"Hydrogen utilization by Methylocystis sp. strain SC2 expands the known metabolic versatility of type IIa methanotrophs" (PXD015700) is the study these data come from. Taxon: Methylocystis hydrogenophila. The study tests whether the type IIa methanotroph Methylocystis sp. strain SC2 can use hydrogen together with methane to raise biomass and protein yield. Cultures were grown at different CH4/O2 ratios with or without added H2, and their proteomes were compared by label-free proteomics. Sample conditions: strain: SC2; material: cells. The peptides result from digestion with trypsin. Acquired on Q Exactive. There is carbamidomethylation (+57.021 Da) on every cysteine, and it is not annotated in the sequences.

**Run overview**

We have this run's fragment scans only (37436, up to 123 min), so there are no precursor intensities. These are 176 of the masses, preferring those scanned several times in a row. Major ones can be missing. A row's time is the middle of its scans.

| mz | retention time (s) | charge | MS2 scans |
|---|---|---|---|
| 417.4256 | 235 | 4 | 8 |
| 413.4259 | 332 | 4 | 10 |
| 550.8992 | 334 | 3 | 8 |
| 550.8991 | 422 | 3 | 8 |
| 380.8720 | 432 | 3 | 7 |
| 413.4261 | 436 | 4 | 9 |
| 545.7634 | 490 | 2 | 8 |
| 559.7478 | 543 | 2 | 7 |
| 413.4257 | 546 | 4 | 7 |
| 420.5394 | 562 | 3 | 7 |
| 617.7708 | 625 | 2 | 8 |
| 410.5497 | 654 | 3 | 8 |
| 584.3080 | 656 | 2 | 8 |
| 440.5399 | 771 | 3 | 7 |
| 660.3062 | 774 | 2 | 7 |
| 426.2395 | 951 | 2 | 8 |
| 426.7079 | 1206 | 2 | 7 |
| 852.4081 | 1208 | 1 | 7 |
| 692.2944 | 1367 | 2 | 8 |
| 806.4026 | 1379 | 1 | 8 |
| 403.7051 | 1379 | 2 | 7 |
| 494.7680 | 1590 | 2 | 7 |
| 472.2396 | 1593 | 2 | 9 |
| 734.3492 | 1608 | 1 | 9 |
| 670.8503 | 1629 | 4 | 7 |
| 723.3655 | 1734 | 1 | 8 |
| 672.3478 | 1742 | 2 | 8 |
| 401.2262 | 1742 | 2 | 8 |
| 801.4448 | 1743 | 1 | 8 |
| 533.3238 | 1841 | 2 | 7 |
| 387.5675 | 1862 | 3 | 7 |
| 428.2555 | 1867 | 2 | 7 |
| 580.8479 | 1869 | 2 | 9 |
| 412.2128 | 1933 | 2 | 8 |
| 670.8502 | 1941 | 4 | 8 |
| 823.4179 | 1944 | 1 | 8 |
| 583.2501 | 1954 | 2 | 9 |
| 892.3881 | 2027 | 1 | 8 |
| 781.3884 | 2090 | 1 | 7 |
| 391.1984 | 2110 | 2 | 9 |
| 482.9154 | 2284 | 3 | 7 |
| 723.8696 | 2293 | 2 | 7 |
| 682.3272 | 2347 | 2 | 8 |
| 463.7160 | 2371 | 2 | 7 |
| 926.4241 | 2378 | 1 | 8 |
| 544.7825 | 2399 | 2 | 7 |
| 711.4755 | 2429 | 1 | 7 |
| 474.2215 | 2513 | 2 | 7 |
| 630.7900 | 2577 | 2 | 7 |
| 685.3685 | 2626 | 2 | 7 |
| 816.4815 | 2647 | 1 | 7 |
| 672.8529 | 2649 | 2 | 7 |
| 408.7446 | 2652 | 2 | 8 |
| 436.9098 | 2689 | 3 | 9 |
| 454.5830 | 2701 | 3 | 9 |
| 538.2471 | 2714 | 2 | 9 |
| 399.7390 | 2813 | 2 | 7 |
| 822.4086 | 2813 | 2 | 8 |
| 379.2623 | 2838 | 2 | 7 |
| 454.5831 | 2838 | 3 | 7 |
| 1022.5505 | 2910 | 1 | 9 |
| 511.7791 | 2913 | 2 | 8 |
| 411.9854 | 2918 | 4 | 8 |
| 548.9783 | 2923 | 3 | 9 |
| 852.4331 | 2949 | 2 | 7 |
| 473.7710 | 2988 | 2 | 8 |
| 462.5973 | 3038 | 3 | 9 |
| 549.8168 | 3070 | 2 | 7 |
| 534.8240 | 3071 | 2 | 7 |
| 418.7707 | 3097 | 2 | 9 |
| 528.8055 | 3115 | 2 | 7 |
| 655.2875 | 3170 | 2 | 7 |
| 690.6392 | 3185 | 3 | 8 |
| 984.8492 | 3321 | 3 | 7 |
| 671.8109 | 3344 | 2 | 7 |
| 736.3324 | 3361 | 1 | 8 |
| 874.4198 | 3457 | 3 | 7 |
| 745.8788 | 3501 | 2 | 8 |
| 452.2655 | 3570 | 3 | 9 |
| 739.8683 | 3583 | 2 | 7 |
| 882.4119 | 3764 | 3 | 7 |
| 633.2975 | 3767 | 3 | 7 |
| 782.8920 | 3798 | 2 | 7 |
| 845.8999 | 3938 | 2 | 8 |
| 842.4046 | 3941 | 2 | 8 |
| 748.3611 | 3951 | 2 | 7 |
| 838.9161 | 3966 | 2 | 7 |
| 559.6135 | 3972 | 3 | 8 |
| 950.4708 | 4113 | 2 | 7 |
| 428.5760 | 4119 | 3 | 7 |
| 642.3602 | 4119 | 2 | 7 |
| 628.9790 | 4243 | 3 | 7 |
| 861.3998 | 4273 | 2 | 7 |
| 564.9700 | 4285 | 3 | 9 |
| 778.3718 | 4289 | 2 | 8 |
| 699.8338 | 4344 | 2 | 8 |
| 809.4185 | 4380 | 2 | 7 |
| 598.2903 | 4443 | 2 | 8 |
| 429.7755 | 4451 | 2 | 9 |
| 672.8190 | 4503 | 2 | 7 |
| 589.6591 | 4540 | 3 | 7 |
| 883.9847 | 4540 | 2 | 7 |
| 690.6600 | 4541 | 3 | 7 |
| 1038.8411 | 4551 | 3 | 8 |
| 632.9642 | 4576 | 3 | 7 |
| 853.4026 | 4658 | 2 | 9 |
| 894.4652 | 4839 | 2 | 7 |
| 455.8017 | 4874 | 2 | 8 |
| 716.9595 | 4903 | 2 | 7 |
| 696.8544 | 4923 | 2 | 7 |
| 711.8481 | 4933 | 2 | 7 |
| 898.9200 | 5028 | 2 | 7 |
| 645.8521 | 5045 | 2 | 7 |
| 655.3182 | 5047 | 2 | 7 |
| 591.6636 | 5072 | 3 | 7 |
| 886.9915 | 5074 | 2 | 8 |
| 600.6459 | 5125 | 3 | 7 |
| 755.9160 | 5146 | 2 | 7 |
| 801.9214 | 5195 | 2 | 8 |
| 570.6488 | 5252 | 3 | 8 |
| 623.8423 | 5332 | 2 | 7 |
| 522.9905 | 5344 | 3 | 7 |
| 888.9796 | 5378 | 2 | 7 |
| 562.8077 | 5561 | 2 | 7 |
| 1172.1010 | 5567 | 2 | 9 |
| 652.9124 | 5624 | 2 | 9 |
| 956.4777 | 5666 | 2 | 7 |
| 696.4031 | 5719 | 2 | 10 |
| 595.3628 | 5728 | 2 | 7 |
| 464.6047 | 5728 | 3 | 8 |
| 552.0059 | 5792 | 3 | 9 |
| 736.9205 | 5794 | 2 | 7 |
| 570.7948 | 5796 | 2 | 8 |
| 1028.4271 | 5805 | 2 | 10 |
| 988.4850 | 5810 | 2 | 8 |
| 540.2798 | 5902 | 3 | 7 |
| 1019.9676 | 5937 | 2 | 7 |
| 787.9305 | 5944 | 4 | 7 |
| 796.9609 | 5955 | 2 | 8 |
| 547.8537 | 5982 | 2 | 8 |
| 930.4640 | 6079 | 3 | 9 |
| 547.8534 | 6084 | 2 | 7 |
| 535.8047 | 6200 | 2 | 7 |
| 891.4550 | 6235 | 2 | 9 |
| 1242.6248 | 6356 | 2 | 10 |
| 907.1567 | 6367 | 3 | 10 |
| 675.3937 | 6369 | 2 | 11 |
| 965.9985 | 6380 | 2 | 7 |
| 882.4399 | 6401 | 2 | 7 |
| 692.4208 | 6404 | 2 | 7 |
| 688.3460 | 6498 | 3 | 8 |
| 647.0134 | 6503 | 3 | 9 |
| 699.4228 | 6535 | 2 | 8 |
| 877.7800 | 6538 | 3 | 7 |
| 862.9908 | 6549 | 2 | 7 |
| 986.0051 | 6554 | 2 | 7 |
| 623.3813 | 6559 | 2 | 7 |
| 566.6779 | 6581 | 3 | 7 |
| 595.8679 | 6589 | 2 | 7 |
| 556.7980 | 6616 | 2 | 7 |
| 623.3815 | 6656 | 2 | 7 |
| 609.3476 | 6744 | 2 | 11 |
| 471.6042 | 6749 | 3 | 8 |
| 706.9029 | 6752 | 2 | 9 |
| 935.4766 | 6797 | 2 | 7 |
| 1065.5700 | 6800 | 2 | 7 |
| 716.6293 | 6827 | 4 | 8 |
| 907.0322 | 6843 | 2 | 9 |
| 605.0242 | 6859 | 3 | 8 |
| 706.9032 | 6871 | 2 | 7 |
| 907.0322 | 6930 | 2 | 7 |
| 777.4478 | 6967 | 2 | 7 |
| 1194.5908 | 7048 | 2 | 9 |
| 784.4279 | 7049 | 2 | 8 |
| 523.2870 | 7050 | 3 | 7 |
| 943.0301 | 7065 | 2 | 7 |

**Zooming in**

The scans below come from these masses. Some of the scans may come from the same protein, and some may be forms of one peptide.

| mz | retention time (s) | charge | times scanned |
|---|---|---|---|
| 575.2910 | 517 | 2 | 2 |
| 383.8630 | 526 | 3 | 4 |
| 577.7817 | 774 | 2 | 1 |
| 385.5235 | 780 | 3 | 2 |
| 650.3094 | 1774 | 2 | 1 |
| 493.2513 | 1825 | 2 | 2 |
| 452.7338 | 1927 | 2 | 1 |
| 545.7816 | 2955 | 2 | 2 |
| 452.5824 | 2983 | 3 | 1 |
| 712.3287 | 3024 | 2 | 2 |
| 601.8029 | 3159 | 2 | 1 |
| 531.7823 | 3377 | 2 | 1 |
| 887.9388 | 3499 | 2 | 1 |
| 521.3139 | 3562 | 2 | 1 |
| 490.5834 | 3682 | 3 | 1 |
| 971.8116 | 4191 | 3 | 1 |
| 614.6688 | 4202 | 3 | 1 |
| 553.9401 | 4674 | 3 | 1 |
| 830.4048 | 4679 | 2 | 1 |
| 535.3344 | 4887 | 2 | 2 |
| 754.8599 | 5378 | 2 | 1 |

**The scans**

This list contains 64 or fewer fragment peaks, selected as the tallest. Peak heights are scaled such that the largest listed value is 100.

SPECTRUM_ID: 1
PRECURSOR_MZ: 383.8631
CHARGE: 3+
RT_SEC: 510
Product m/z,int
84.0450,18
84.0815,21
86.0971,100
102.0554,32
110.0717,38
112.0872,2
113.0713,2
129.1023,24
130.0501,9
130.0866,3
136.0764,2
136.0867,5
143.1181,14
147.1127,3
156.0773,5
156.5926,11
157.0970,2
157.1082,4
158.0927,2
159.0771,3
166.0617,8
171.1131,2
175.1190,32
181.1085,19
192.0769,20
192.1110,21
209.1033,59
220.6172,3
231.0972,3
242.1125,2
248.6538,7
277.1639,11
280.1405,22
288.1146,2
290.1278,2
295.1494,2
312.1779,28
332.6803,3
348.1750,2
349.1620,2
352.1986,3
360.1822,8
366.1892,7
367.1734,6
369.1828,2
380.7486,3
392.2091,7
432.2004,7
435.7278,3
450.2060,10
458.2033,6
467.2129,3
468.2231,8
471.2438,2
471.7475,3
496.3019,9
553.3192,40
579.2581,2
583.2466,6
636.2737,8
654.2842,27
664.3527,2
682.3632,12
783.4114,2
Sequence: AHASTEGIAHR [0.99]
Source protein: Phosphoglycerate kinase (pgk, A0A3G8M6X9, Methylocystis rosea)
Peak identities:
m/z 84.0450: E-H2O immonium
m/z 86.0971: L/I immonium
m/z 102.0554: E immonium
m/z 110.0717: H immonium
m/z 112.0872: R-NH3 immonium
m/z 143.1181: GI-CO internal
m/z 156.5926: y2^2
m/z 157.1082: y1-H2O
m/z 158.0927: y1-NH3
m/z 159.0771: AS internal
m/z 171.1131: GI internal
m/z 175.1190: y1
m/z 181.1085: a2
m/z 192.1110: y3^2
m/z 209.1033: b2
m/z 231.0972: TE internal
m/z 248.6538: y4^2
m/z 277.1639: y5^2
m/z 280.1405: b3
m/z 290.1278: b6-H2O^2
m/z 295.1494: y2-NH3
m/z 312.1779: y2
m/z 332.6803: y6-H2O^2
m/z 349.1620: b4-H2O
m/z 360.1822: y10^3
m/z 366.1892: y3-NH3
m/z 367.1734: b4
m/z 392.2091: y7^2
m/z 435.7278: y8^2
m/z 450.2060: b5-H2O
m/z 468.2231: b5
m/z 471.2438: y9^2
m/z 471.7475: y9^2 isotope
m/z 496.3019: y4
m/z 553.3192: y5
m/z 579.2581: b6-H2O
m/z 636.2737: b7-H2O
m/z 654.2842: b7
m/z 664.3527: y6-H2O
m/z 682.3632: y6
m/z 783.4114: y7

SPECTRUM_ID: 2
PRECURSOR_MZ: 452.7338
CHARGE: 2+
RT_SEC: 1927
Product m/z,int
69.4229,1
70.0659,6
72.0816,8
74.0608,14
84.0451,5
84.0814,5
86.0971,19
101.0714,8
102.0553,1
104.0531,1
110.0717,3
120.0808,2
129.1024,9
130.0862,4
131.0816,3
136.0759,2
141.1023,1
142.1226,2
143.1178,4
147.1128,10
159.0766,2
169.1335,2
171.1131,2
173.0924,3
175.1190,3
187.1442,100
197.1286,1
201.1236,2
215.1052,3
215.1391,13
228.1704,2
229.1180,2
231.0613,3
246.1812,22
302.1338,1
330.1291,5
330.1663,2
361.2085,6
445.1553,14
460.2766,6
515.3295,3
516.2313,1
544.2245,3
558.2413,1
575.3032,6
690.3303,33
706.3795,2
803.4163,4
Sequence: TLDDVDVK [0.99]
Source protein: Phosphoglycerate kinase (pgk, A0A3G8M6X9, Methylocystis rosea)
Peak identities:
m/z 72.0816: V immonium
m/z 74.0608: a1
m/z 84.0814: K-NH3 immonium
m/z 86.0971: L/I immonium
m/z 129.1024: y1-H2O
m/z 130.0862: y1-NH3
m/z 147.1128: y1
m/z 187.1442: a2
m/z 197.1286: b2-H2O
m/z 201.1236: LD-CO internal
m/z 215.1391: b2
m/z 228.1704: y2-H2O
m/z 229.1180: LD internal
m/z 231.0613: DD internal
m/z 246.1812: y2
m/z 330.1291: DDV internal
m/z 330.1663: b3
m/z 361.2085: y3
m/z 445.1553: DDVD internal
m/z 460.2766: y4
m/z 575.3032: y5
m/z 690.3303: y6
m/z 803.4163: y7

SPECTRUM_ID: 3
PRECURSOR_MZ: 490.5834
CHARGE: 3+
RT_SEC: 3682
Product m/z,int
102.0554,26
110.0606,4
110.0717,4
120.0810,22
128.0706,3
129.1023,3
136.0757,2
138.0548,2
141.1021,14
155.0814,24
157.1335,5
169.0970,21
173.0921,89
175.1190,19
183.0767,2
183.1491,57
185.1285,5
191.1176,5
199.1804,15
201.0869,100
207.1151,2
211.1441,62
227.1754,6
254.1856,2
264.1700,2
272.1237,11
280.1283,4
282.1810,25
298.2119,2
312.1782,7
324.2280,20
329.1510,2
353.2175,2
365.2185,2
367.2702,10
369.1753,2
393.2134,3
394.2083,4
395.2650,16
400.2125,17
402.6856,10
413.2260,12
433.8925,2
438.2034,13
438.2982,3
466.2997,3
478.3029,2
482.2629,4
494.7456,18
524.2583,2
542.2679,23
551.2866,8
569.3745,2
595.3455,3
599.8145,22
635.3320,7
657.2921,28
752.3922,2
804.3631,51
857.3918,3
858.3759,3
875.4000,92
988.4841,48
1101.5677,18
Sequence: AEAPLIAFDETHR [0.99]
Source protein: Adenosine 5'-phosphosulfate reductase (cysH, A0A3G8M4T3, Methylocystis rosea)
Peak identities:
m/z 102.0554: E immonium
m/z 110.0717: H immonium
m/z 120.0810: F immonium
m/z 141.1021: AP-CO internal
m/z 157.1335: IA-CO internal
m/z 169.0970: AP internal
m/z 173.0921: a2
m/z 175.1190: y1
m/z 183.0767: b2-H2O
m/z 183.1491: PL-CO internal
m/z 185.1285: IA internal
m/z 199.1804: LI-CO internal
m/z 201.0869: b2
m/z 207.1151: y3^2
m/z 211.1441: PL internal
m/z 227.1754: LI internal
m/z 272.1237: b3
m/z 282.1810: APL internal
m/z 298.2119: LIA internal
m/z 312.1782: y2
m/z 324.2280: PLI internal
m/z 329.1510: y5^2
m/z 369.1753: b4
m/z 395.2650: APLI internal
m/z 400.2125: y10^3
m/z 402.6856: y6^2
m/z 413.2260: y3
m/z 438.2034: y7^2
m/z 482.2629: b5
m/z 494.7456: y8^2
m/z 524.2583: y4-H2O
m/z 542.2679: y4
m/z 551.2866: y9^2
m/z 595.3455: b6
m/z 599.8145: y10^2
m/z 635.3320: y11^2
m/z 657.2921: y5
m/z 804.3631: y6
m/z 857.3918: y7-H2O
m/z 858.3759: y7-NH3
m/z 875.4000: y7
m/z 988.4841: y8
m/z 1101.5677: y9

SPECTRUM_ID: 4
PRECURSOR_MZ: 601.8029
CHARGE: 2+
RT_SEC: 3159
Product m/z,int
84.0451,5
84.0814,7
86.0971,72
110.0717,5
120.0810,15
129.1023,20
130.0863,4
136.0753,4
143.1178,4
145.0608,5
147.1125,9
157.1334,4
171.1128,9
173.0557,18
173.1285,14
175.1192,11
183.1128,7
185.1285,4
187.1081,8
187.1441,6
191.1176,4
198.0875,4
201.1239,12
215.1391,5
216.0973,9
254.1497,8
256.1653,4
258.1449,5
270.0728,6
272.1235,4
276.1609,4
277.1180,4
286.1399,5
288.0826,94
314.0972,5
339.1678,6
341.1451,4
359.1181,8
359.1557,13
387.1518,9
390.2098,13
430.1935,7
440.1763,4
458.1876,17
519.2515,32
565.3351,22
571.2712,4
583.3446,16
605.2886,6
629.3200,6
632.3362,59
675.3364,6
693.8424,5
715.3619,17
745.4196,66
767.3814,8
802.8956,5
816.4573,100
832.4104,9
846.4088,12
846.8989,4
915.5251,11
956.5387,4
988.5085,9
Sequence: DGDVALLENTR [0.99]
Source protein: Phosphoglycerate kinase (pgk, A0A3G8M6X9, Methylocystis rosea)
Peak identities:
m/z 84.0451: E-H2O immonium
m/z 86.0971: L/I immonium
m/z 143.1178: VA-CO internal
m/z 145.0608: a2
m/z 157.1334: AL-CO internal
m/z 171.1128: VA internal
m/z 173.0557: b2
m/z 175.1192: y1
m/z 185.1285: AL internal
m/z 198.0875: NT-H2O internal
m/z 216.0973: NT internal
m/z 270.0728: b3-H2O
m/z 272.1235: GDV internal
m/z 286.1399: DVA internal
m/z 288.0826: b3
m/z 359.1557: a4
m/z 387.1518: b4
m/z 390.2098: y3
m/z 430.1935: a5
m/z 440.1763: b5-H2O
m/z 458.1876: b5
m/z 519.2515: y4
m/z 571.2712: b6
m/z 632.3362: y5
m/z 745.4196: y6
m/z 816.4573: y7
m/z 915.5251: y8

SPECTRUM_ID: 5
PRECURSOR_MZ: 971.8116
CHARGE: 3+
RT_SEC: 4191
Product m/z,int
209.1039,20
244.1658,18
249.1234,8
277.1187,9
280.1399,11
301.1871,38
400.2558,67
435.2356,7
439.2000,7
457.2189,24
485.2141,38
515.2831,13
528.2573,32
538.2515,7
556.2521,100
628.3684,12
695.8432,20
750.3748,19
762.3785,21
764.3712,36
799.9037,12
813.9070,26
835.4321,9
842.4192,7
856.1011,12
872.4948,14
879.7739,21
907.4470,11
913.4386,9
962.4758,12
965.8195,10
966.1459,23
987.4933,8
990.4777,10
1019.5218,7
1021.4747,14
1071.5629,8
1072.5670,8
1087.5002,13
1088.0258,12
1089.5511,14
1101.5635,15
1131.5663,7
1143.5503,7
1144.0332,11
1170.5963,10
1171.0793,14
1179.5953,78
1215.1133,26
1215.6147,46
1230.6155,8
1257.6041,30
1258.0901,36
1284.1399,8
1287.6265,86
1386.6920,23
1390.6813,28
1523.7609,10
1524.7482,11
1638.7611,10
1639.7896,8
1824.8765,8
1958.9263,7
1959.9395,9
Sequence: FEAHAPSHIVSVDHVGENDMILDVGPK [0.99]
Source protein: Phosphoglycerate kinase (pgk, A0A3G8M6X9, Methylocystis rosea)
Peak identities:
m/z 209.1039: AH internal
m/z 244.1658: y2
m/z 249.1234: a2
m/z 277.1187: b2
m/z 280.1399: AHA internal
m/z 301.1871: y3
m/z 400.2558: y4
m/z 435.2356: PSHI internal
m/z 439.2000: b8^2
m/z 457.2189: a4
m/z 485.2141: b4
m/z 515.2831: y5
m/z 528.2573: a5
m/z 556.2521: b5
m/z 628.3684: y6
m/z 695.8432: b13^2
m/z 762.3785: y14^2
m/z 764.3712: b14^2
m/z 813.9070: b15^2
m/z 842.4192: b16^2
m/z 856.1011: y24^3
m/z 872.4948: y8
m/z 879.7739: y25^3
m/z 962.4758: y18^2
m/z 965.8195: p-H2O^3
m/z 966.1459: p-NH3^3
m/z 990.4777: b9
m/z 1021.4747: b19^2
m/z 1089.5511: b10
m/z 1101.5635: y10
m/z 1170.5963: y22-H2O^2
m/z 1171.0793: y22-NH3^2
m/z 1179.5953: y22^2
m/z 1215.1133: y23^2
m/z 1215.6147: y23^2 isotope
m/z 1230.6155: y11
m/z 1257.6041: b23^2
m/z 1287.6265: y12
m/z 1386.6920: y13
m/z 1390.6813: b13
m/z 1523.7609: y14
m/z 1824.8765: y17

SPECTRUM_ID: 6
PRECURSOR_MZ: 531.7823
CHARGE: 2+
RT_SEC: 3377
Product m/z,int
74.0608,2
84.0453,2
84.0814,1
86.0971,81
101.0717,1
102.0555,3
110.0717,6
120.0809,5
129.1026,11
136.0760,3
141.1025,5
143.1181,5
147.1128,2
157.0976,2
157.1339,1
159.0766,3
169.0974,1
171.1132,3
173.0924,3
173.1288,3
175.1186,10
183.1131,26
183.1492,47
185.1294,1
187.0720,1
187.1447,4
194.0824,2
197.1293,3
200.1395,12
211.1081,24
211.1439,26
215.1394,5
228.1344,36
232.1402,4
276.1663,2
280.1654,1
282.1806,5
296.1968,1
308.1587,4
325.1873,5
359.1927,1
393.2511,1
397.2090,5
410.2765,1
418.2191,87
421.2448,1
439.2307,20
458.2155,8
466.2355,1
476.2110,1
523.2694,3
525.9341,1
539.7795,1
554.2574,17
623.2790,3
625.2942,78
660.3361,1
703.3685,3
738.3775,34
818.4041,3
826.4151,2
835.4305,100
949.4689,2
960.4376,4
Sequence: LNPLADYTR [0.99]
Source protein: Adenosine 5'-phosphosulfate reductase (cysH, A0A3G8M4T3, Methylocystis rosea)
Peak identities:
m/z 74.0608: T immonium
m/z 86.0971: L/I immonium
m/z 136.0760: Y immonium
m/z 157.1339: LA-CO internal
m/z 159.0766: AD-CO internal
m/z 175.1186: y1
m/z 183.1492: PL-CO internal
m/z 185.1294: LA internal
m/z 187.0720: AD internal
m/z 200.1395: a2
m/z 211.1081: b2-NH3
m/z 211.1439: PL internal
m/z 228.1344: b2
m/z 276.1663: y2
m/z 282.1806: PLA internal
m/z 308.1587: b3-NH3
m/z 325.1873: b3
m/z 397.2090: PLAD internal
m/z 418.2191: y7^2
m/z 421.2448: b4-NH3
m/z 439.2307: y3
m/z 466.2355: y8-H2O^2
m/z 523.2694: p-NH3^2
m/z 554.2574: y4
m/z 625.2942: y5
m/z 738.3775: y6
m/z 818.4041: y7-NH3
m/z 835.4305: y7
m/z 949.4689: y8

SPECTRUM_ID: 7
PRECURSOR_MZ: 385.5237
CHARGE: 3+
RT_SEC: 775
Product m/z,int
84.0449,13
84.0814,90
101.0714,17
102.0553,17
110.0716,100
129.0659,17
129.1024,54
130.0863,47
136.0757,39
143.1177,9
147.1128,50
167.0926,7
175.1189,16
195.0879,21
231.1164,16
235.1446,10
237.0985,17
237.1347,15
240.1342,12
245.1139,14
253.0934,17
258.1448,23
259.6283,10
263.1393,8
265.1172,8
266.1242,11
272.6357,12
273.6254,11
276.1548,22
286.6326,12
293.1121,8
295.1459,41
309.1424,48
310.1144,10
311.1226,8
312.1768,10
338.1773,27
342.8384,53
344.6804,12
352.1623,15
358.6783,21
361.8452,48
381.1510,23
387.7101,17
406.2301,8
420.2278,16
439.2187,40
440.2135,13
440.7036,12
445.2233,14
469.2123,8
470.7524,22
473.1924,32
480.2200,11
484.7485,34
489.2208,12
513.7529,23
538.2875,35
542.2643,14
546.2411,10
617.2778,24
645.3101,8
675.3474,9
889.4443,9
Sequence: AGHDVHVYEK [0.99]
Source protein: Glutamate synthase subunit beta (EHO51_08360, A0A3G8M486, Methylocystis rosea)
Peak identities:
m/z 84.0449: E-H2O immonium
m/z 84.0814: K-NH3 immonium
m/z 101.0714: a2
m/z 102.0553: E immonium
m/z 110.0716: H immonium
m/z 129.0659: b2
m/z 129.1024: y1-H2O
m/z 130.0863: y1-NH3
m/z 136.0757: Y immonium
m/z 147.1128: y1
m/z 167.0926: GH-CO internal
m/z 195.0879: GH internal
m/z 235.1446: VY-CO internal
m/z 237.1347: VH internal
m/z 253.0934: HD internal
m/z 258.1448: y2-H2O
m/z 263.1393: VY internal
m/z 265.1172: YE-CO internal
m/z 266.1242: b3
m/z 276.1548: y2
m/z 293.1121: YE internal
m/z 309.1424: b6^2
m/z 310.1144: GHD internal
m/z 338.1773: y5^2
m/z 342.8384: y8^3
m/z 352.1623: HDV internal
m/z 358.6783: b7^2
m/z 361.8452: y9^3
m/z 381.1510: b4
m/z 387.7101: y6^2
m/z 439.2187: y3
m/z 440.2135: b8^2
m/z 445.2233: y7^2
m/z 480.2200: b5
m/z 489.2208: HDVH internal
m/z 513.7529: y8^2
m/z 538.2875: y4
m/z 542.2643: y9^2
m/z 617.2778: b6
m/z 675.3474: y5
m/z 889.4443: y7

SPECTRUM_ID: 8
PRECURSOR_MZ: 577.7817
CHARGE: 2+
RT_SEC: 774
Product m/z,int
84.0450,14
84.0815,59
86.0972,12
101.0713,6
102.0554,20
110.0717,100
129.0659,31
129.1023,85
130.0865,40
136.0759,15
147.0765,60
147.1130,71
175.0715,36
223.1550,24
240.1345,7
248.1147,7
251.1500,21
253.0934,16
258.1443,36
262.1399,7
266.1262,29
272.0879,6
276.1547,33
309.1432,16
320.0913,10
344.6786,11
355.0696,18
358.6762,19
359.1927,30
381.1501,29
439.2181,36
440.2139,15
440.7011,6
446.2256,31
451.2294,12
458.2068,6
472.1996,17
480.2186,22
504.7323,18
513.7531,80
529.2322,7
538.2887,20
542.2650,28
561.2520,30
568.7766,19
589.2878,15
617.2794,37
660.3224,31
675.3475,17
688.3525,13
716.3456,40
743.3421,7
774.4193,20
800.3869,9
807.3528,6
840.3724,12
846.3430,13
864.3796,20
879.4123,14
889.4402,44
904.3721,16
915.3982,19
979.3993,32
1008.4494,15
Same neutral mass as scan 7, in a different charge state and at about the same time. Shared peaks include scan 7's y1, y2, y3, y4, y5, y7, y8^2 and y9^2.
Sequence: AGHDVHVYEK [0.99]
Source protein: Glutamate synthase subunit beta (EHO51_08360, A0A3G8M486, Methylocystis rosea)
Peak identities:
m/z 84.0450: E-H2O immonium
m/z 84.0815: K-NH3 immonium
m/z 101.0713: a2
m/z 102.0554: E immonium
m/z 110.0717: H immonium
m/z 129.0659: b2
m/z 129.1023: y1-H2O
m/z 130.0865: y1-NH3
m/z 136.0759: Y immonium
m/z 147.1130: y1
m/z 248.1147: b3-H2O
m/z 253.0934: HD internal
m/z 258.1443: y2-H2O
m/z 266.1262: b3
m/z 276.1547: y2
m/z 309.1432: b6^2
m/z 358.6762: b7^2
m/z 381.1501: b4
m/z 439.2181: y3
m/z 440.2139: b8^2
m/z 451.2294: DVHV internal
m/z 480.2186: b5
m/z 504.7323: b9^2
m/z 513.7531: y8^2
m/z 538.2887: y4
m/z 542.2650: y9^2
m/z 568.7766: p-H2O^2
m/z 589.2878: a6
m/z 617.2794: b6
m/z 675.3475: y5
m/z 688.3525: a7
m/z 716.3456: b7
m/z 774.4193: y6
m/z 879.4123: b8
m/z 889.4402: y7
m/z 1008.4494: b9

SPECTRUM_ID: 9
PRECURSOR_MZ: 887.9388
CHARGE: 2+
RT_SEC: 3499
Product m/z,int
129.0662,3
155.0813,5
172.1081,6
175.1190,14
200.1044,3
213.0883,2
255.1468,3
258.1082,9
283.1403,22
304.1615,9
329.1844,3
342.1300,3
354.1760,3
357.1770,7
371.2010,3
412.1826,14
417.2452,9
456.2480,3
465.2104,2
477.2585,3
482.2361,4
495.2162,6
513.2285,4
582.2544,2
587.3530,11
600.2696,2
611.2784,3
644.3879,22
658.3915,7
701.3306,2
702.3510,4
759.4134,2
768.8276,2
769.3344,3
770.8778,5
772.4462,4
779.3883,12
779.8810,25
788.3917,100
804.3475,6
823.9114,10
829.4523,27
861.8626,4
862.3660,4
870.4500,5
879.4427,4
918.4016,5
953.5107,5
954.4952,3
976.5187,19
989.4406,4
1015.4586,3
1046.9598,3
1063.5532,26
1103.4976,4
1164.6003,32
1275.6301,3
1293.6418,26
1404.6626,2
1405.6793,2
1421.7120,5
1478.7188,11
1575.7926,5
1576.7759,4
Sequence: no reliable match

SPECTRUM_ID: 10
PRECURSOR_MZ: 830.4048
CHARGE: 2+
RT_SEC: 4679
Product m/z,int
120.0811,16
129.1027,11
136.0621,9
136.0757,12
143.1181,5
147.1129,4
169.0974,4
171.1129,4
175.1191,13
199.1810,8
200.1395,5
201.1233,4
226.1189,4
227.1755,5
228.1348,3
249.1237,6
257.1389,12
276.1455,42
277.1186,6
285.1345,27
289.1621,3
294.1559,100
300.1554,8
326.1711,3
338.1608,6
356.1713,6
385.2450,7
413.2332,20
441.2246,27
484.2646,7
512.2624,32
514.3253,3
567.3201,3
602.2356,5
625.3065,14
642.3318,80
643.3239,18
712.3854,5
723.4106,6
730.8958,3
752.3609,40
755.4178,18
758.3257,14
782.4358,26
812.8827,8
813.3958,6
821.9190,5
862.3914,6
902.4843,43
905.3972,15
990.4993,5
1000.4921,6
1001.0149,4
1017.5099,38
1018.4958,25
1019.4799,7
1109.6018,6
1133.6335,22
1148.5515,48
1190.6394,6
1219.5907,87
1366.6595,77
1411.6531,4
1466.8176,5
Sequence: GVHFAMDFLPQQNR [0.99]
Source protein: Glutamate synthase subunit beta (EHO51_08360, A0A3G8M486, Methylocystis rosea)
Peak identities:
m/z 120.0811: F immonium
m/z 129.1027: a2
m/z 175.1191: y1
m/z 226.1189: PQ internal
m/z 257.1389: HF-CO internal
m/z 276.1455: b3-H2O
m/z 285.1345: HF internal
m/z 289.1621: y2
m/z 294.1559: b3
m/z 356.1713: HFA internal
m/z 441.2246: b4
m/z 484.2646: a5
m/z 512.2624: b5
m/z 625.3065: y5-NH3
m/z 642.3318: y5
m/z 752.3609: y12^2
m/z 755.4178: y6
m/z 758.3257: b7
m/z 902.4843: y7
m/z 905.3972: b8
m/z 1000.4921: y8-NH3
m/z 1017.5099: y8
m/z 1148.5515: y9
m/z 1219.5907: y10
m/z 1366.6595: y11

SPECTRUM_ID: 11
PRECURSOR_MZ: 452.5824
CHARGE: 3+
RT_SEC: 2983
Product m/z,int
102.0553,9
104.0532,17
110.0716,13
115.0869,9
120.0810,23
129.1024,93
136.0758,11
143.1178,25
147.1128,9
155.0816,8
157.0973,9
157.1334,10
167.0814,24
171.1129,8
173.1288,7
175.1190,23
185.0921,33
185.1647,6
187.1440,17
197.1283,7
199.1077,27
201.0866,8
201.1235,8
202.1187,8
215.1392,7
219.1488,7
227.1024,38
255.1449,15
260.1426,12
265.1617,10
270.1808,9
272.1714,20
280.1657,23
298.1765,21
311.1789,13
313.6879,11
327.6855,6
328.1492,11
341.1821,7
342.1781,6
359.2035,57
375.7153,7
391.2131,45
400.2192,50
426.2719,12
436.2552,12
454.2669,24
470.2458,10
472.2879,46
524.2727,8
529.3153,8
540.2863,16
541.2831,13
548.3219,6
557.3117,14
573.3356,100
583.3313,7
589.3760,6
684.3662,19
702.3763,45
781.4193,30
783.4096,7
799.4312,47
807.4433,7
Sequence: not identified

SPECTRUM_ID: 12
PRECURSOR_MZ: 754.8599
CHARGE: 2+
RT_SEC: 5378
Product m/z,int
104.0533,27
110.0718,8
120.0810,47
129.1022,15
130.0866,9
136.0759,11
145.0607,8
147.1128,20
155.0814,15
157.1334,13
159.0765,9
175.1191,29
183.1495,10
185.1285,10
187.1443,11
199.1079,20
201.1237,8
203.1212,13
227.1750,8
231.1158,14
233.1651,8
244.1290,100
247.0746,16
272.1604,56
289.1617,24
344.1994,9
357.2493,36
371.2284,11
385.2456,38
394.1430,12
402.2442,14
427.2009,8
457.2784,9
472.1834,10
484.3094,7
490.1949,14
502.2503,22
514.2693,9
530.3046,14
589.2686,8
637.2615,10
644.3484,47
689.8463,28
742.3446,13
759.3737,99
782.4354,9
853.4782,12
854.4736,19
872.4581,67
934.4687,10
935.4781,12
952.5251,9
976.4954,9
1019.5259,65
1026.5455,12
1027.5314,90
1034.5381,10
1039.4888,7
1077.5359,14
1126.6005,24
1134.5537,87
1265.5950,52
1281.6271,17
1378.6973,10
Sequence: unidentified

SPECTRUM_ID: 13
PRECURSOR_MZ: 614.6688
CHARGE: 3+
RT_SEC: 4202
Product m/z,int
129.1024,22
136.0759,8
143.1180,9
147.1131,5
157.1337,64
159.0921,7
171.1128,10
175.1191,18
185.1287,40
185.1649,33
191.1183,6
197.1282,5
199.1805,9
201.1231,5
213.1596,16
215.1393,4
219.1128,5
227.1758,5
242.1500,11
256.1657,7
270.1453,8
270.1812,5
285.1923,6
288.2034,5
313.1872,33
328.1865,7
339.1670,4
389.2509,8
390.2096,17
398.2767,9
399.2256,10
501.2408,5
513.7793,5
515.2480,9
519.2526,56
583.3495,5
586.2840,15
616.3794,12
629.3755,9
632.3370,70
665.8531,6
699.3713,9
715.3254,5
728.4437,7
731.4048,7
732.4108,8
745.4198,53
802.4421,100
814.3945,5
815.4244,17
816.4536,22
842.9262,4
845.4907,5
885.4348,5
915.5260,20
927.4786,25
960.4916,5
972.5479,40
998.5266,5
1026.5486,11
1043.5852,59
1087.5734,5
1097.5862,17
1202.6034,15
Sequence: IVDGLKDGEVALLENTR [0.99]
Source protein: a variant or close relative of Phosphoglycerate kinase (pgk, A0A3G8M6X9, Methylocystis rosea)
Peak identities:
m/z 175.1191: y1
m/z 185.1649: a2
m/z 213.1596: b2
m/z 328.1865: b3
m/z 390.2096: y3
m/z 501.2408: y4-H2O
m/z 513.7793: b10^2
m/z 519.2526: y4
m/z 632.3370: y5
m/z 745.4198: y6
m/z 815.4244: y15^2
m/z 816.4536: y7
m/z 915.5260: y8
m/z 927.4786: b9
m/z 1026.5486: b10
m/z 1097.5862: b11

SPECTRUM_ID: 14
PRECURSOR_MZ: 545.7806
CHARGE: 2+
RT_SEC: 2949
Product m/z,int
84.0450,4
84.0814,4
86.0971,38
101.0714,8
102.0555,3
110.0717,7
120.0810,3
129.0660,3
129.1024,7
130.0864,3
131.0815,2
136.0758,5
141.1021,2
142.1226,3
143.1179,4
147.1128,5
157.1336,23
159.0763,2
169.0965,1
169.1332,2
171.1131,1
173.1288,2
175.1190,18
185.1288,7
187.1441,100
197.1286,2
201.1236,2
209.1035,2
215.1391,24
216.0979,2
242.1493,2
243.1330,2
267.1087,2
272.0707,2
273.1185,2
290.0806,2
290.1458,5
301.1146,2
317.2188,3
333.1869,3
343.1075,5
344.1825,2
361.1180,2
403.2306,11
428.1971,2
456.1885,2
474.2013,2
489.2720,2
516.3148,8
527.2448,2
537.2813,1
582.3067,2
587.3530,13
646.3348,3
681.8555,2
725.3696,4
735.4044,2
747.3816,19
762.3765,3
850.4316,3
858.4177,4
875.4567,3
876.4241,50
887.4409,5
Sequence: TIECAIIDR [0.99]
Source protein: Glutamate synthase subunit beta (EHO51_08360, A0A3G8M486, Methylocystis rosea)
Peak identities:
m/z 84.0450: E-H2O immonium
m/z 86.0971: L/I immonium
m/z 102.0555: E immonium
m/z 157.1336: AI-CO internal
m/z 175.1190: y1
m/z 185.1288: AI internal
m/z 187.1441: a2
m/z 197.1286: b2-H2O
m/z 215.1391: b2
m/z 243.1330: IE internal
m/z 272.0707: EC-H2O internal
m/z 273.1185: y2-NH3
m/z 290.0806: EC internal
m/z 290.1458: y2
m/z 343.1075: ECA-H2O internal
m/z 344.1825: b3
m/z 361.1180: ECA internal
m/z 403.2306: y3
m/z 474.2013: IECA internal
m/z 516.3148: y4
m/z 587.3530: y5
m/z 747.3816: y6
m/z 858.4177: y7-H2O
m/z 876.4241: y7

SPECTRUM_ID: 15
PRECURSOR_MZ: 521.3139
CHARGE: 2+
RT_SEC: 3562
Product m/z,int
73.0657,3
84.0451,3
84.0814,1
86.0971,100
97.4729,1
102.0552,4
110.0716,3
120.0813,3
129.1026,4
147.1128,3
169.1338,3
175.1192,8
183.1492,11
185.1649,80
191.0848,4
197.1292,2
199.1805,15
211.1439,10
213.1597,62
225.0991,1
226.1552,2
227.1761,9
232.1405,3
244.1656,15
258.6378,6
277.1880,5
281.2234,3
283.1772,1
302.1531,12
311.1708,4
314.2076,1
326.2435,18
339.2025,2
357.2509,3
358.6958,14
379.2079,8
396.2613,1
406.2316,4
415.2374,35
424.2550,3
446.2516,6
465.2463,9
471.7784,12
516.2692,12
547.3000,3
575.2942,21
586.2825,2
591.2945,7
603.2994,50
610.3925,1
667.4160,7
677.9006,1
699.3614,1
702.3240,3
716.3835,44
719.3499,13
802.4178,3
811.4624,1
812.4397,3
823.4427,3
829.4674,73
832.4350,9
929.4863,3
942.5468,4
Sequence: VILLSHFGR [0.99]
Source protein: Phosphoglycerate kinase (pgk, A0A3G8M6X9, Methylocystis rosea)
Peak identities:
m/z 86.0971: L/I immonium
m/z 110.0716: H immonium
m/z 120.0813: F immonium
m/z 175.1192: y1
m/z 185.1649: a2
m/z 199.1805: IL-CO internal
m/z 213.1597: b2
m/z 225.0991: SH internal
m/z 227.1761: IL internal
m/z 232.1405: y2
m/z 258.6378: y4^2
m/z 302.1531: y5^2
m/z 314.2076: LLS internal
m/z 326.2435: b3
m/z 358.6958: y6^2
m/z 379.2079: y3
m/z 406.2316: y7-H2O^2
m/z 415.2374: y7^2
m/z 471.7784: y8^2
m/z 516.2692: y4
m/z 603.2994: y5
m/z 699.3614: y6-NH3
m/z 716.3835: y6
m/z 811.4624: y7-H2O
m/z 812.4397: y7-NH3
m/z 829.4674: y7
m/z 942.5468: y8

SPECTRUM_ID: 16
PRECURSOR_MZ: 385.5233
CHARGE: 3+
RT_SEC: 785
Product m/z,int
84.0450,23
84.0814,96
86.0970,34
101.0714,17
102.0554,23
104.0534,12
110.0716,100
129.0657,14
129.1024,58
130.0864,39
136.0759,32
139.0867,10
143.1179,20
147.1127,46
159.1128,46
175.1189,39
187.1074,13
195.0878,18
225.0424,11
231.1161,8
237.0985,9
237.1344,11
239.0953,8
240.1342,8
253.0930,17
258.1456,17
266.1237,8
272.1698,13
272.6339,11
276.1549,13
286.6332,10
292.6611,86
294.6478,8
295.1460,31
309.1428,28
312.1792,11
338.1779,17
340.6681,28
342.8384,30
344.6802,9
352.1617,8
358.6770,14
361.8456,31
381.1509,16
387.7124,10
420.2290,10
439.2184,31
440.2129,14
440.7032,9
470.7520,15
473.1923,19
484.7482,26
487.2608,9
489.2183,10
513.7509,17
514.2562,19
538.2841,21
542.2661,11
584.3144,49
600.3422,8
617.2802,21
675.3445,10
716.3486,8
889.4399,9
Same neutral mass as scan 8, at another charge and at about the same time. The peaks in common include that scan's y1, y2, y3, y4, y5, y7, y8^2 and y9^2.
Sequence: AGHDVHVYEK [0.99]
Source protein: Glutamate synthase subunit beta (EHO51_08360, A0A3G8M486, Methylocystis rosea)
Peak identities:
m/z 84.0450: E-H2O immonium
m/z 84.0814: K-NH3 immonium
m/z 101.0714: a2
m/z 102.0554: E immonium
m/z 110.0716: H immonium
m/z 129.0657: b2
m/z 129.1024: y1-H2O
m/z 130.0864: y1-NH3
m/z 136.0759: Y immonium
m/z 147.1127: y1
m/z 258.1456: y2-H2O
m/z 266.1237: b3
m/z 276.1549: y2
m/z 309.1428: b6^2
m/z 338.1779: y5^2
m/z 342.8384: y8^3
m/z 352.1617: HDV internal
m/z 358.6770: b7^2
m/z 361.8456: y9^3
m/z 381.1509: b4
m/z 387.7124: y6^2
m/z 439.2184: y3
m/z 440.2129: b8^2
m/z 489.2183: HDVH internal
m/z 513.7509: y8^2
m/z 514.2562: y8^2 isotope
m/z 538.2841: y4
m/z 542.2661: y9^2
m/z 617.2802: b6
m/z 675.3445: y5
m/z 716.3486: b7
m/z 889.4399: y7

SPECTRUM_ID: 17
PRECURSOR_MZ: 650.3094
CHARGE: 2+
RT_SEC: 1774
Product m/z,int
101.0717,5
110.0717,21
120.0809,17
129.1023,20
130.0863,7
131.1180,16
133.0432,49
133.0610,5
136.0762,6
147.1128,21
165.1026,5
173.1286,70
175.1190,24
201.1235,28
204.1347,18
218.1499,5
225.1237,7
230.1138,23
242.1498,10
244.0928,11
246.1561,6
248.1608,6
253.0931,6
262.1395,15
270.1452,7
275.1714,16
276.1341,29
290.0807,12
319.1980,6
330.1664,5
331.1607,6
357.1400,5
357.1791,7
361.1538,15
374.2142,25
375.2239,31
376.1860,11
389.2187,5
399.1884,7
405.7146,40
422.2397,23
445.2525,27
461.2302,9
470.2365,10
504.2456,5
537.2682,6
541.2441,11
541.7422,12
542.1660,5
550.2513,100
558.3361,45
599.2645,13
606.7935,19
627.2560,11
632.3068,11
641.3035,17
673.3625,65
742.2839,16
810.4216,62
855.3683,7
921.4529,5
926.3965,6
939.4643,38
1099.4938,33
Sequence: SLCEHDLAGAAR [0.99]
Source protein: Phosphoglycerate kinase (pgk, A0A3G8M6X9, Methylocystis rosea)
Peak identities:
m/z 110.0717: H immonium
m/z 133.0432: C(cam) immonium
m/z 173.1286: a2
m/z 175.1190: y1
m/z 201.1235: b2
m/z 242.1498: LAG internal
m/z 246.1561: y2
m/z 253.0931: HD internal
m/z 290.0807: CE internal
m/z 357.1791: DLAG internal
m/z 361.1538: b3
m/z 374.2142: y4
m/z 405.7146: y8^2
m/z 445.2525: y5
m/z 461.2302: y9-H2O^2
m/z 470.2365: y9^2
m/z 541.2441: y10-H2O^2
m/z 541.7422: y10-NH3^2
m/z 542.1660: CEHD internal
m/z 550.2513: y10^2
m/z 558.3361: y6
m/z 599.2645: a5
m/z 606.7935: y11^2
m/z 627.2560: b5
m/z 641.3035: p-H2O^2
m/z 673.3625: y7
m/z 742.2839: b6
m/z 810.4216: y8
m/z 855.3683: b7
m/z 921.4529: y9-H2O
m/z 926.3965: b8
m/z 939.4643: y9
m/z 1099.4938: y10

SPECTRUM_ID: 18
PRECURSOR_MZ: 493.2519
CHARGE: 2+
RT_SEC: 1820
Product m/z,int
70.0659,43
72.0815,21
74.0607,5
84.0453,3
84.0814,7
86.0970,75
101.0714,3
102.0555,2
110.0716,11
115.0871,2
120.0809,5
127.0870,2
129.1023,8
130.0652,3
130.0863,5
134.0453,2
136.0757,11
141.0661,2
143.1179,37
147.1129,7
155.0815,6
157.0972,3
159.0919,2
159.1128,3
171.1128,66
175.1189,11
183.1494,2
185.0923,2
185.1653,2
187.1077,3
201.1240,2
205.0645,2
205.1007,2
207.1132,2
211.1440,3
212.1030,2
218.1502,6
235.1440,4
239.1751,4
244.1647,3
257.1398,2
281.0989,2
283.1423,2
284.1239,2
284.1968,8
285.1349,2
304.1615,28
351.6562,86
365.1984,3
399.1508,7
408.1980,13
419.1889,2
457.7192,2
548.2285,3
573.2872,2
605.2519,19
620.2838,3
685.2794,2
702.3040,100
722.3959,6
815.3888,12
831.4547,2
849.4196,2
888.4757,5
Sequence: AVLPGEDER [0.99]
Source protein: a variant or close relative of Adenosine 5'-phosphosulfate reductase (cysH, A0A3G8M4T3, Methylocystis rosea)
Peak identities:
m/z 70.0659: P immonium
m/z 72.0815: V immonium
m/z 84.0453: E-H2O immonium
m/z 86.0970: L/I immonium
m/z 102.0555: E immonium
m/z 127.0870: PG-CO internal
m/z 143.1179: a2
m/z 155.0815: PG internal
m/z 171.1128: b2
m/z 175.1189: y1
m/z 183.1494: LP-CO internal
m/z 211.1440: LP internal
m/z 284.1239: PGE internal
m/z 284.1968: b3
m/z 304.1615: y2
m/z 351.6562: y6^2
m/z 399.1508: PGED internal
m/z 408.1980: y7^2
m/z 419.1889: y3
m/z 548.2285: y4
m/z 605.2519: y5
m/z 685.2794: y6-NH3
m/z 702.3040: y6
m/z 815.3888: y7

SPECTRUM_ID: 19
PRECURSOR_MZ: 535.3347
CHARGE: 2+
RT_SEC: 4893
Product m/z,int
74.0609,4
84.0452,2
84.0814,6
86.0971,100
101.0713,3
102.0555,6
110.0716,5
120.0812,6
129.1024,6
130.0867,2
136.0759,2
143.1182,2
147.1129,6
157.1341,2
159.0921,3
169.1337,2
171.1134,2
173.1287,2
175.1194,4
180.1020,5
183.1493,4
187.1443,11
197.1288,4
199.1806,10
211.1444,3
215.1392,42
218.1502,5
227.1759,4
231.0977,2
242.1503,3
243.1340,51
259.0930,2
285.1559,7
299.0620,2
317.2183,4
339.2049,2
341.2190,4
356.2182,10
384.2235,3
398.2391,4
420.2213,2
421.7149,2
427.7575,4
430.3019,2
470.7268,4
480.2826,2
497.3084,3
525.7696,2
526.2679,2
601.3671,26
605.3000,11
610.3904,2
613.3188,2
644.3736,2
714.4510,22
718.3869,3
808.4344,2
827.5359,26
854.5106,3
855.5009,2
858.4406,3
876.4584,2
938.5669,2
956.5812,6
Sequence: LELLGNLVAK [0.99]
Source protein: Phosphoglycerate kinase (pgk, A0A3G8M6X9, Methylocystis rosea)
Peak identities:
m/z 84.0452: E-H2O immonium
m/z 84.0814: K-NH3 immonium
m/z 86.0971: L/I immonium
m/z 102.0555: E immonium
m/z 129.1024: y1-H2O
m/z 130.0867: y1-NH3
m/z 143.1182: LG-CO internal
m/z 147.1129: y1
m/z 171.1134: LG internal
m/z 199.1806: LL-CO internal
m/z 215.1392: a2
m/z 218.1502: y2
m/z 227.1759: LL internal
m/z 243.1340: b2
m/z 285.1559: LGN internal
m/z 317.2183: y3
m/z 356.2182: b3
m/z 384.2235: GNLV internal
m/z 398.2391: LLGN internal
m/z 430.3019: y4
m/z 601.3671: y6
m/z 714.4510: y7
m/z 827.5359: y8
m/z 938.5669: y9-H2O
m/z 956.5812: y9

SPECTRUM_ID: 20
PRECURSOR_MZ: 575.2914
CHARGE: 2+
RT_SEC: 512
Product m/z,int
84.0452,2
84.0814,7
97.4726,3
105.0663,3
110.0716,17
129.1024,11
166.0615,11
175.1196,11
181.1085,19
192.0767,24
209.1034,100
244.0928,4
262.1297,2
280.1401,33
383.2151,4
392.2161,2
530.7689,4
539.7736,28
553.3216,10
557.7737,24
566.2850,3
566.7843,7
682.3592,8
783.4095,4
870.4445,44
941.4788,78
The same neutral mass as scan 1, at another charge and at about the same time. Shared peaks include that scan's b2, b3, y1, y5, y6 and y7.
Sequence: AHASTEGIAHR [0.99]
Source protein: Phosphoglycerate kinase (pgk, A0A3G8M6X9, Methylocystis rosea)
Peak identities:
m/z 84.0452: E-H2O immonium
m/z 110.0716: H immonium
m/z 175.1196: y1
m/z 181.1085: a2
m/z 209.1034: b2
m/z 262.1297: b3-H2O
m/z 280.1401: b3
m/z 383.2151: y3
m/z 530.7689: y10-H2O^2
m/z 539.7736: y10^2
m/z 553.3216: y5
m/z 566.2850: p-H2O^2
m/z 566.7843: p-NH3^2
m/z 682.3592: y6
m/z 783.4095: y7
m/z 870.4445: y8
m/z 941.4788: y9

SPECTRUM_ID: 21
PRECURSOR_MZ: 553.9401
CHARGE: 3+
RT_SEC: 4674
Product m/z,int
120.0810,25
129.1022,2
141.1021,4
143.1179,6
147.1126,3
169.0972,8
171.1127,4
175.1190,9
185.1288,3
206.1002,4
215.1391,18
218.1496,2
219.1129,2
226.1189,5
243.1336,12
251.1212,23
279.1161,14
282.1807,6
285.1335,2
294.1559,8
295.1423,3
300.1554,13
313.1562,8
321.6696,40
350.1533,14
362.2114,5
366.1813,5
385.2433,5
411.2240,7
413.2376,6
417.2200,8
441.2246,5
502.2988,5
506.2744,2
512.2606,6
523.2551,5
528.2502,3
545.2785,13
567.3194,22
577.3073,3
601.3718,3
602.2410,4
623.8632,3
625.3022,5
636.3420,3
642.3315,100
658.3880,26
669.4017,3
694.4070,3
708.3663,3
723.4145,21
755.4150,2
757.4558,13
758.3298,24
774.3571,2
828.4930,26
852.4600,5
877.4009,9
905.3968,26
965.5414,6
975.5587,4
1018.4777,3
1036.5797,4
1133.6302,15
The same neutral mass as scan 10, at another charge and at about the same time. Shared peaks include scan 10's b3, b4, b5, b7, b8, y1, y5 and y6.
Sequence: GVHFAMDFLPQQNR [0.99]
Source protein: Glutamate synthase subunit beta (EHO51_08360, A0A3G8M486, Methylocystis rosea)
Peak identities:
m/z 120.0810: F immonium
m/z 129.1022: a2
m/z 175.1190: y1
m/z 219.1129: FA internal
m/z 226.1189: PQ internal
m/z 285.1335: HF internal
m/z 294.1559: b3
m/z 313.1562: y5-NH3^2
m/z 321.6696: y5^2
m/z 350.1533: FAM internal
m/z 417.2200: y3
m/z 441.2246: b4
m/z 512.2606: b5
m/z 528.2502: y4-NH3
m/z 545.2785: y4
m/z 642.3315: y5
m/z 755.4150: y6
m/z 758.3298: b7
m/z 877.4009: a8
m/z 905.3968: b8
m/z 1018.4777: b9
Likely interfering peptide: LEGIIPALEPSHALAK (3+, m/z 553.65): y1 147.1126, y2 218.1496, b2 243.1336, b3 300.1554, b4 413.2376, y7 723.4145, y8 852.4600, y9 965.5414, y10 1036.5797, y11 1133.6302

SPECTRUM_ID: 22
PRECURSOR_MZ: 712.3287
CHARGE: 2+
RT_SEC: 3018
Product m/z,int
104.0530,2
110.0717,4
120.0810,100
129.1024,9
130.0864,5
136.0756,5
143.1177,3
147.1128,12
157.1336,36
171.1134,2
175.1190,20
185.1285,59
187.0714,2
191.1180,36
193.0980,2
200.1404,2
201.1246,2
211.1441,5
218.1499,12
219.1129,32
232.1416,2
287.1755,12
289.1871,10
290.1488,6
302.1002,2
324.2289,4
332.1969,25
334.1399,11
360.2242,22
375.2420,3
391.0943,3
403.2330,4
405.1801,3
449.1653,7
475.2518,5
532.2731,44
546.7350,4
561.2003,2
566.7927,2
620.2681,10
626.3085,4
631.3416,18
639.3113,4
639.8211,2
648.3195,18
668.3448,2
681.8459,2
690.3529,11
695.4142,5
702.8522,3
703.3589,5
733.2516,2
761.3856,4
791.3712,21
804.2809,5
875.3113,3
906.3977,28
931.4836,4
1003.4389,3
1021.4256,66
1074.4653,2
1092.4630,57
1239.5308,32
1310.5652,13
Sequence: IAFADDCVGDAAAK [0.99]
Source protein: Phosphoglycerate kinase (pgk, A0A3G8M6X9, Methylocystis rosea)
Peak identities:
m/z 120.0810: F immonium
m/z 129.1024: y1-H2O
m/z 130.0864: y1-NH3
m/z 147.1128: y1
m/z 157.1336: a2
m/z 185.1285: b2
m/z 187.0714: AD internal
m/z 191.1180: AF-CO internal
m/z 200.1404: y2-H2O
m/z 201.1246: y2-NH3
m/z 218.1499: y2
m/z 219.1129: AF internal
m/z 289.1871: y3
m/z 290.1488: AFA internal
m/z 302.1002: ADD internal
m/z 332.1969: b3
m/z 334.1399: FAD internal
m/z 360.2242: y4
m/z 375.2420: a4
m/z 391.0943: DDC internal
m/z 403.2330: b4
m/z 405.1801: AFAD internal
m/z 449.1653: FADD internal
m/z 475.2518: y5
m/z 532.2731: y6
m/z 546.7350: y11^2
m/z 620.2681: y12^2
m/z 631.3416: y7
m/z 791.3712: y8
m/z 906.3977: y9
m/z 1021.4256: y10
m/z 1092.4630: y11
m/z 1239.5308: y12
m/z 1310.5652: y13

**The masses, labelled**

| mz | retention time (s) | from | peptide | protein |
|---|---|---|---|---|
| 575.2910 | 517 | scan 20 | AHASTEGIAHR | pgk |
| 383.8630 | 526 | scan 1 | AHASTEGIAHR | pgk |
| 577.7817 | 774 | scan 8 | AGHDVHVYEK | Glutamate synthase subunit beta (A0A3G8M486) |
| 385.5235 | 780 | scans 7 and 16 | AGHDVHVYEK | Glutamate synthase subunit beta (A0A3G8M486) |
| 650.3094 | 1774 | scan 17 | SLCEHDLAGAAR | pgk |
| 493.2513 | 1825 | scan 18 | AVLPGEDER | a variant or close relative of cysH |
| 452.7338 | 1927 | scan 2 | TLDDVDVK | pgk |
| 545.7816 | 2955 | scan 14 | TIECAIIDR | Glutamate synthase subunit beta (A0A3G8M486) |
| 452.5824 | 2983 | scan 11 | unlabelled | - |
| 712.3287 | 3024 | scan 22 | IAFADDCVGDAAAK | pgk |
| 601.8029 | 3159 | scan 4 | DGDVALLENTR | pgk |
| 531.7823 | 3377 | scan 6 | LNPLADYTR | cysH |
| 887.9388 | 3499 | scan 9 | unlabelled | - |
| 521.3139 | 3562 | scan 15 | VILLSHFGR | pgk |
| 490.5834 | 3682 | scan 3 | AEAPLIAFDETHR | cysH |
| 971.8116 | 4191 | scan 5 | FEAHAPSHIVSVDHVGENDMILDVGPK | pgk |
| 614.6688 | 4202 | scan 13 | IVDGLKDGEVALLENTR | a variant or close relative of pgk |
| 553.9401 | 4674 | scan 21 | GVHFAMDFLPQQNR | Glutamate synthase subunit beta (A0A3G8M486) |
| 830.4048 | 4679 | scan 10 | GVHFAMDFLPQQNR | Glutamate synthase subunit beta (A0A3G8M486) |
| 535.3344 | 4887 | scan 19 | LELLGNLVAK | pgk |
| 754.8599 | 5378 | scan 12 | unlabelled | - |

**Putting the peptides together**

- Scans 1, 2, 4, 5, 13, 15, 17, 19, 20 and 22: 9 peptides of Phosphoglycerate kinase (pgk, A0A3G8M6X9, Methylocystis rosea) or of its close relatives.
- Scans 3, 6 and 18: 3 peptides of Adenosine 5'-phosphosulfate reductase (cysH, A0A3G8M4T3, Methylocystis rosea) or of its close relatives.
- Scans 7, 8, 10, 14, 16 and 21: 3 peptides of Glutamate synthase subunit beta (EHO51_08360, A0A3G8M486, Methylocystis rosea). These scans cover residues 118-126, 165-174 and 253-266 of its 472 residues.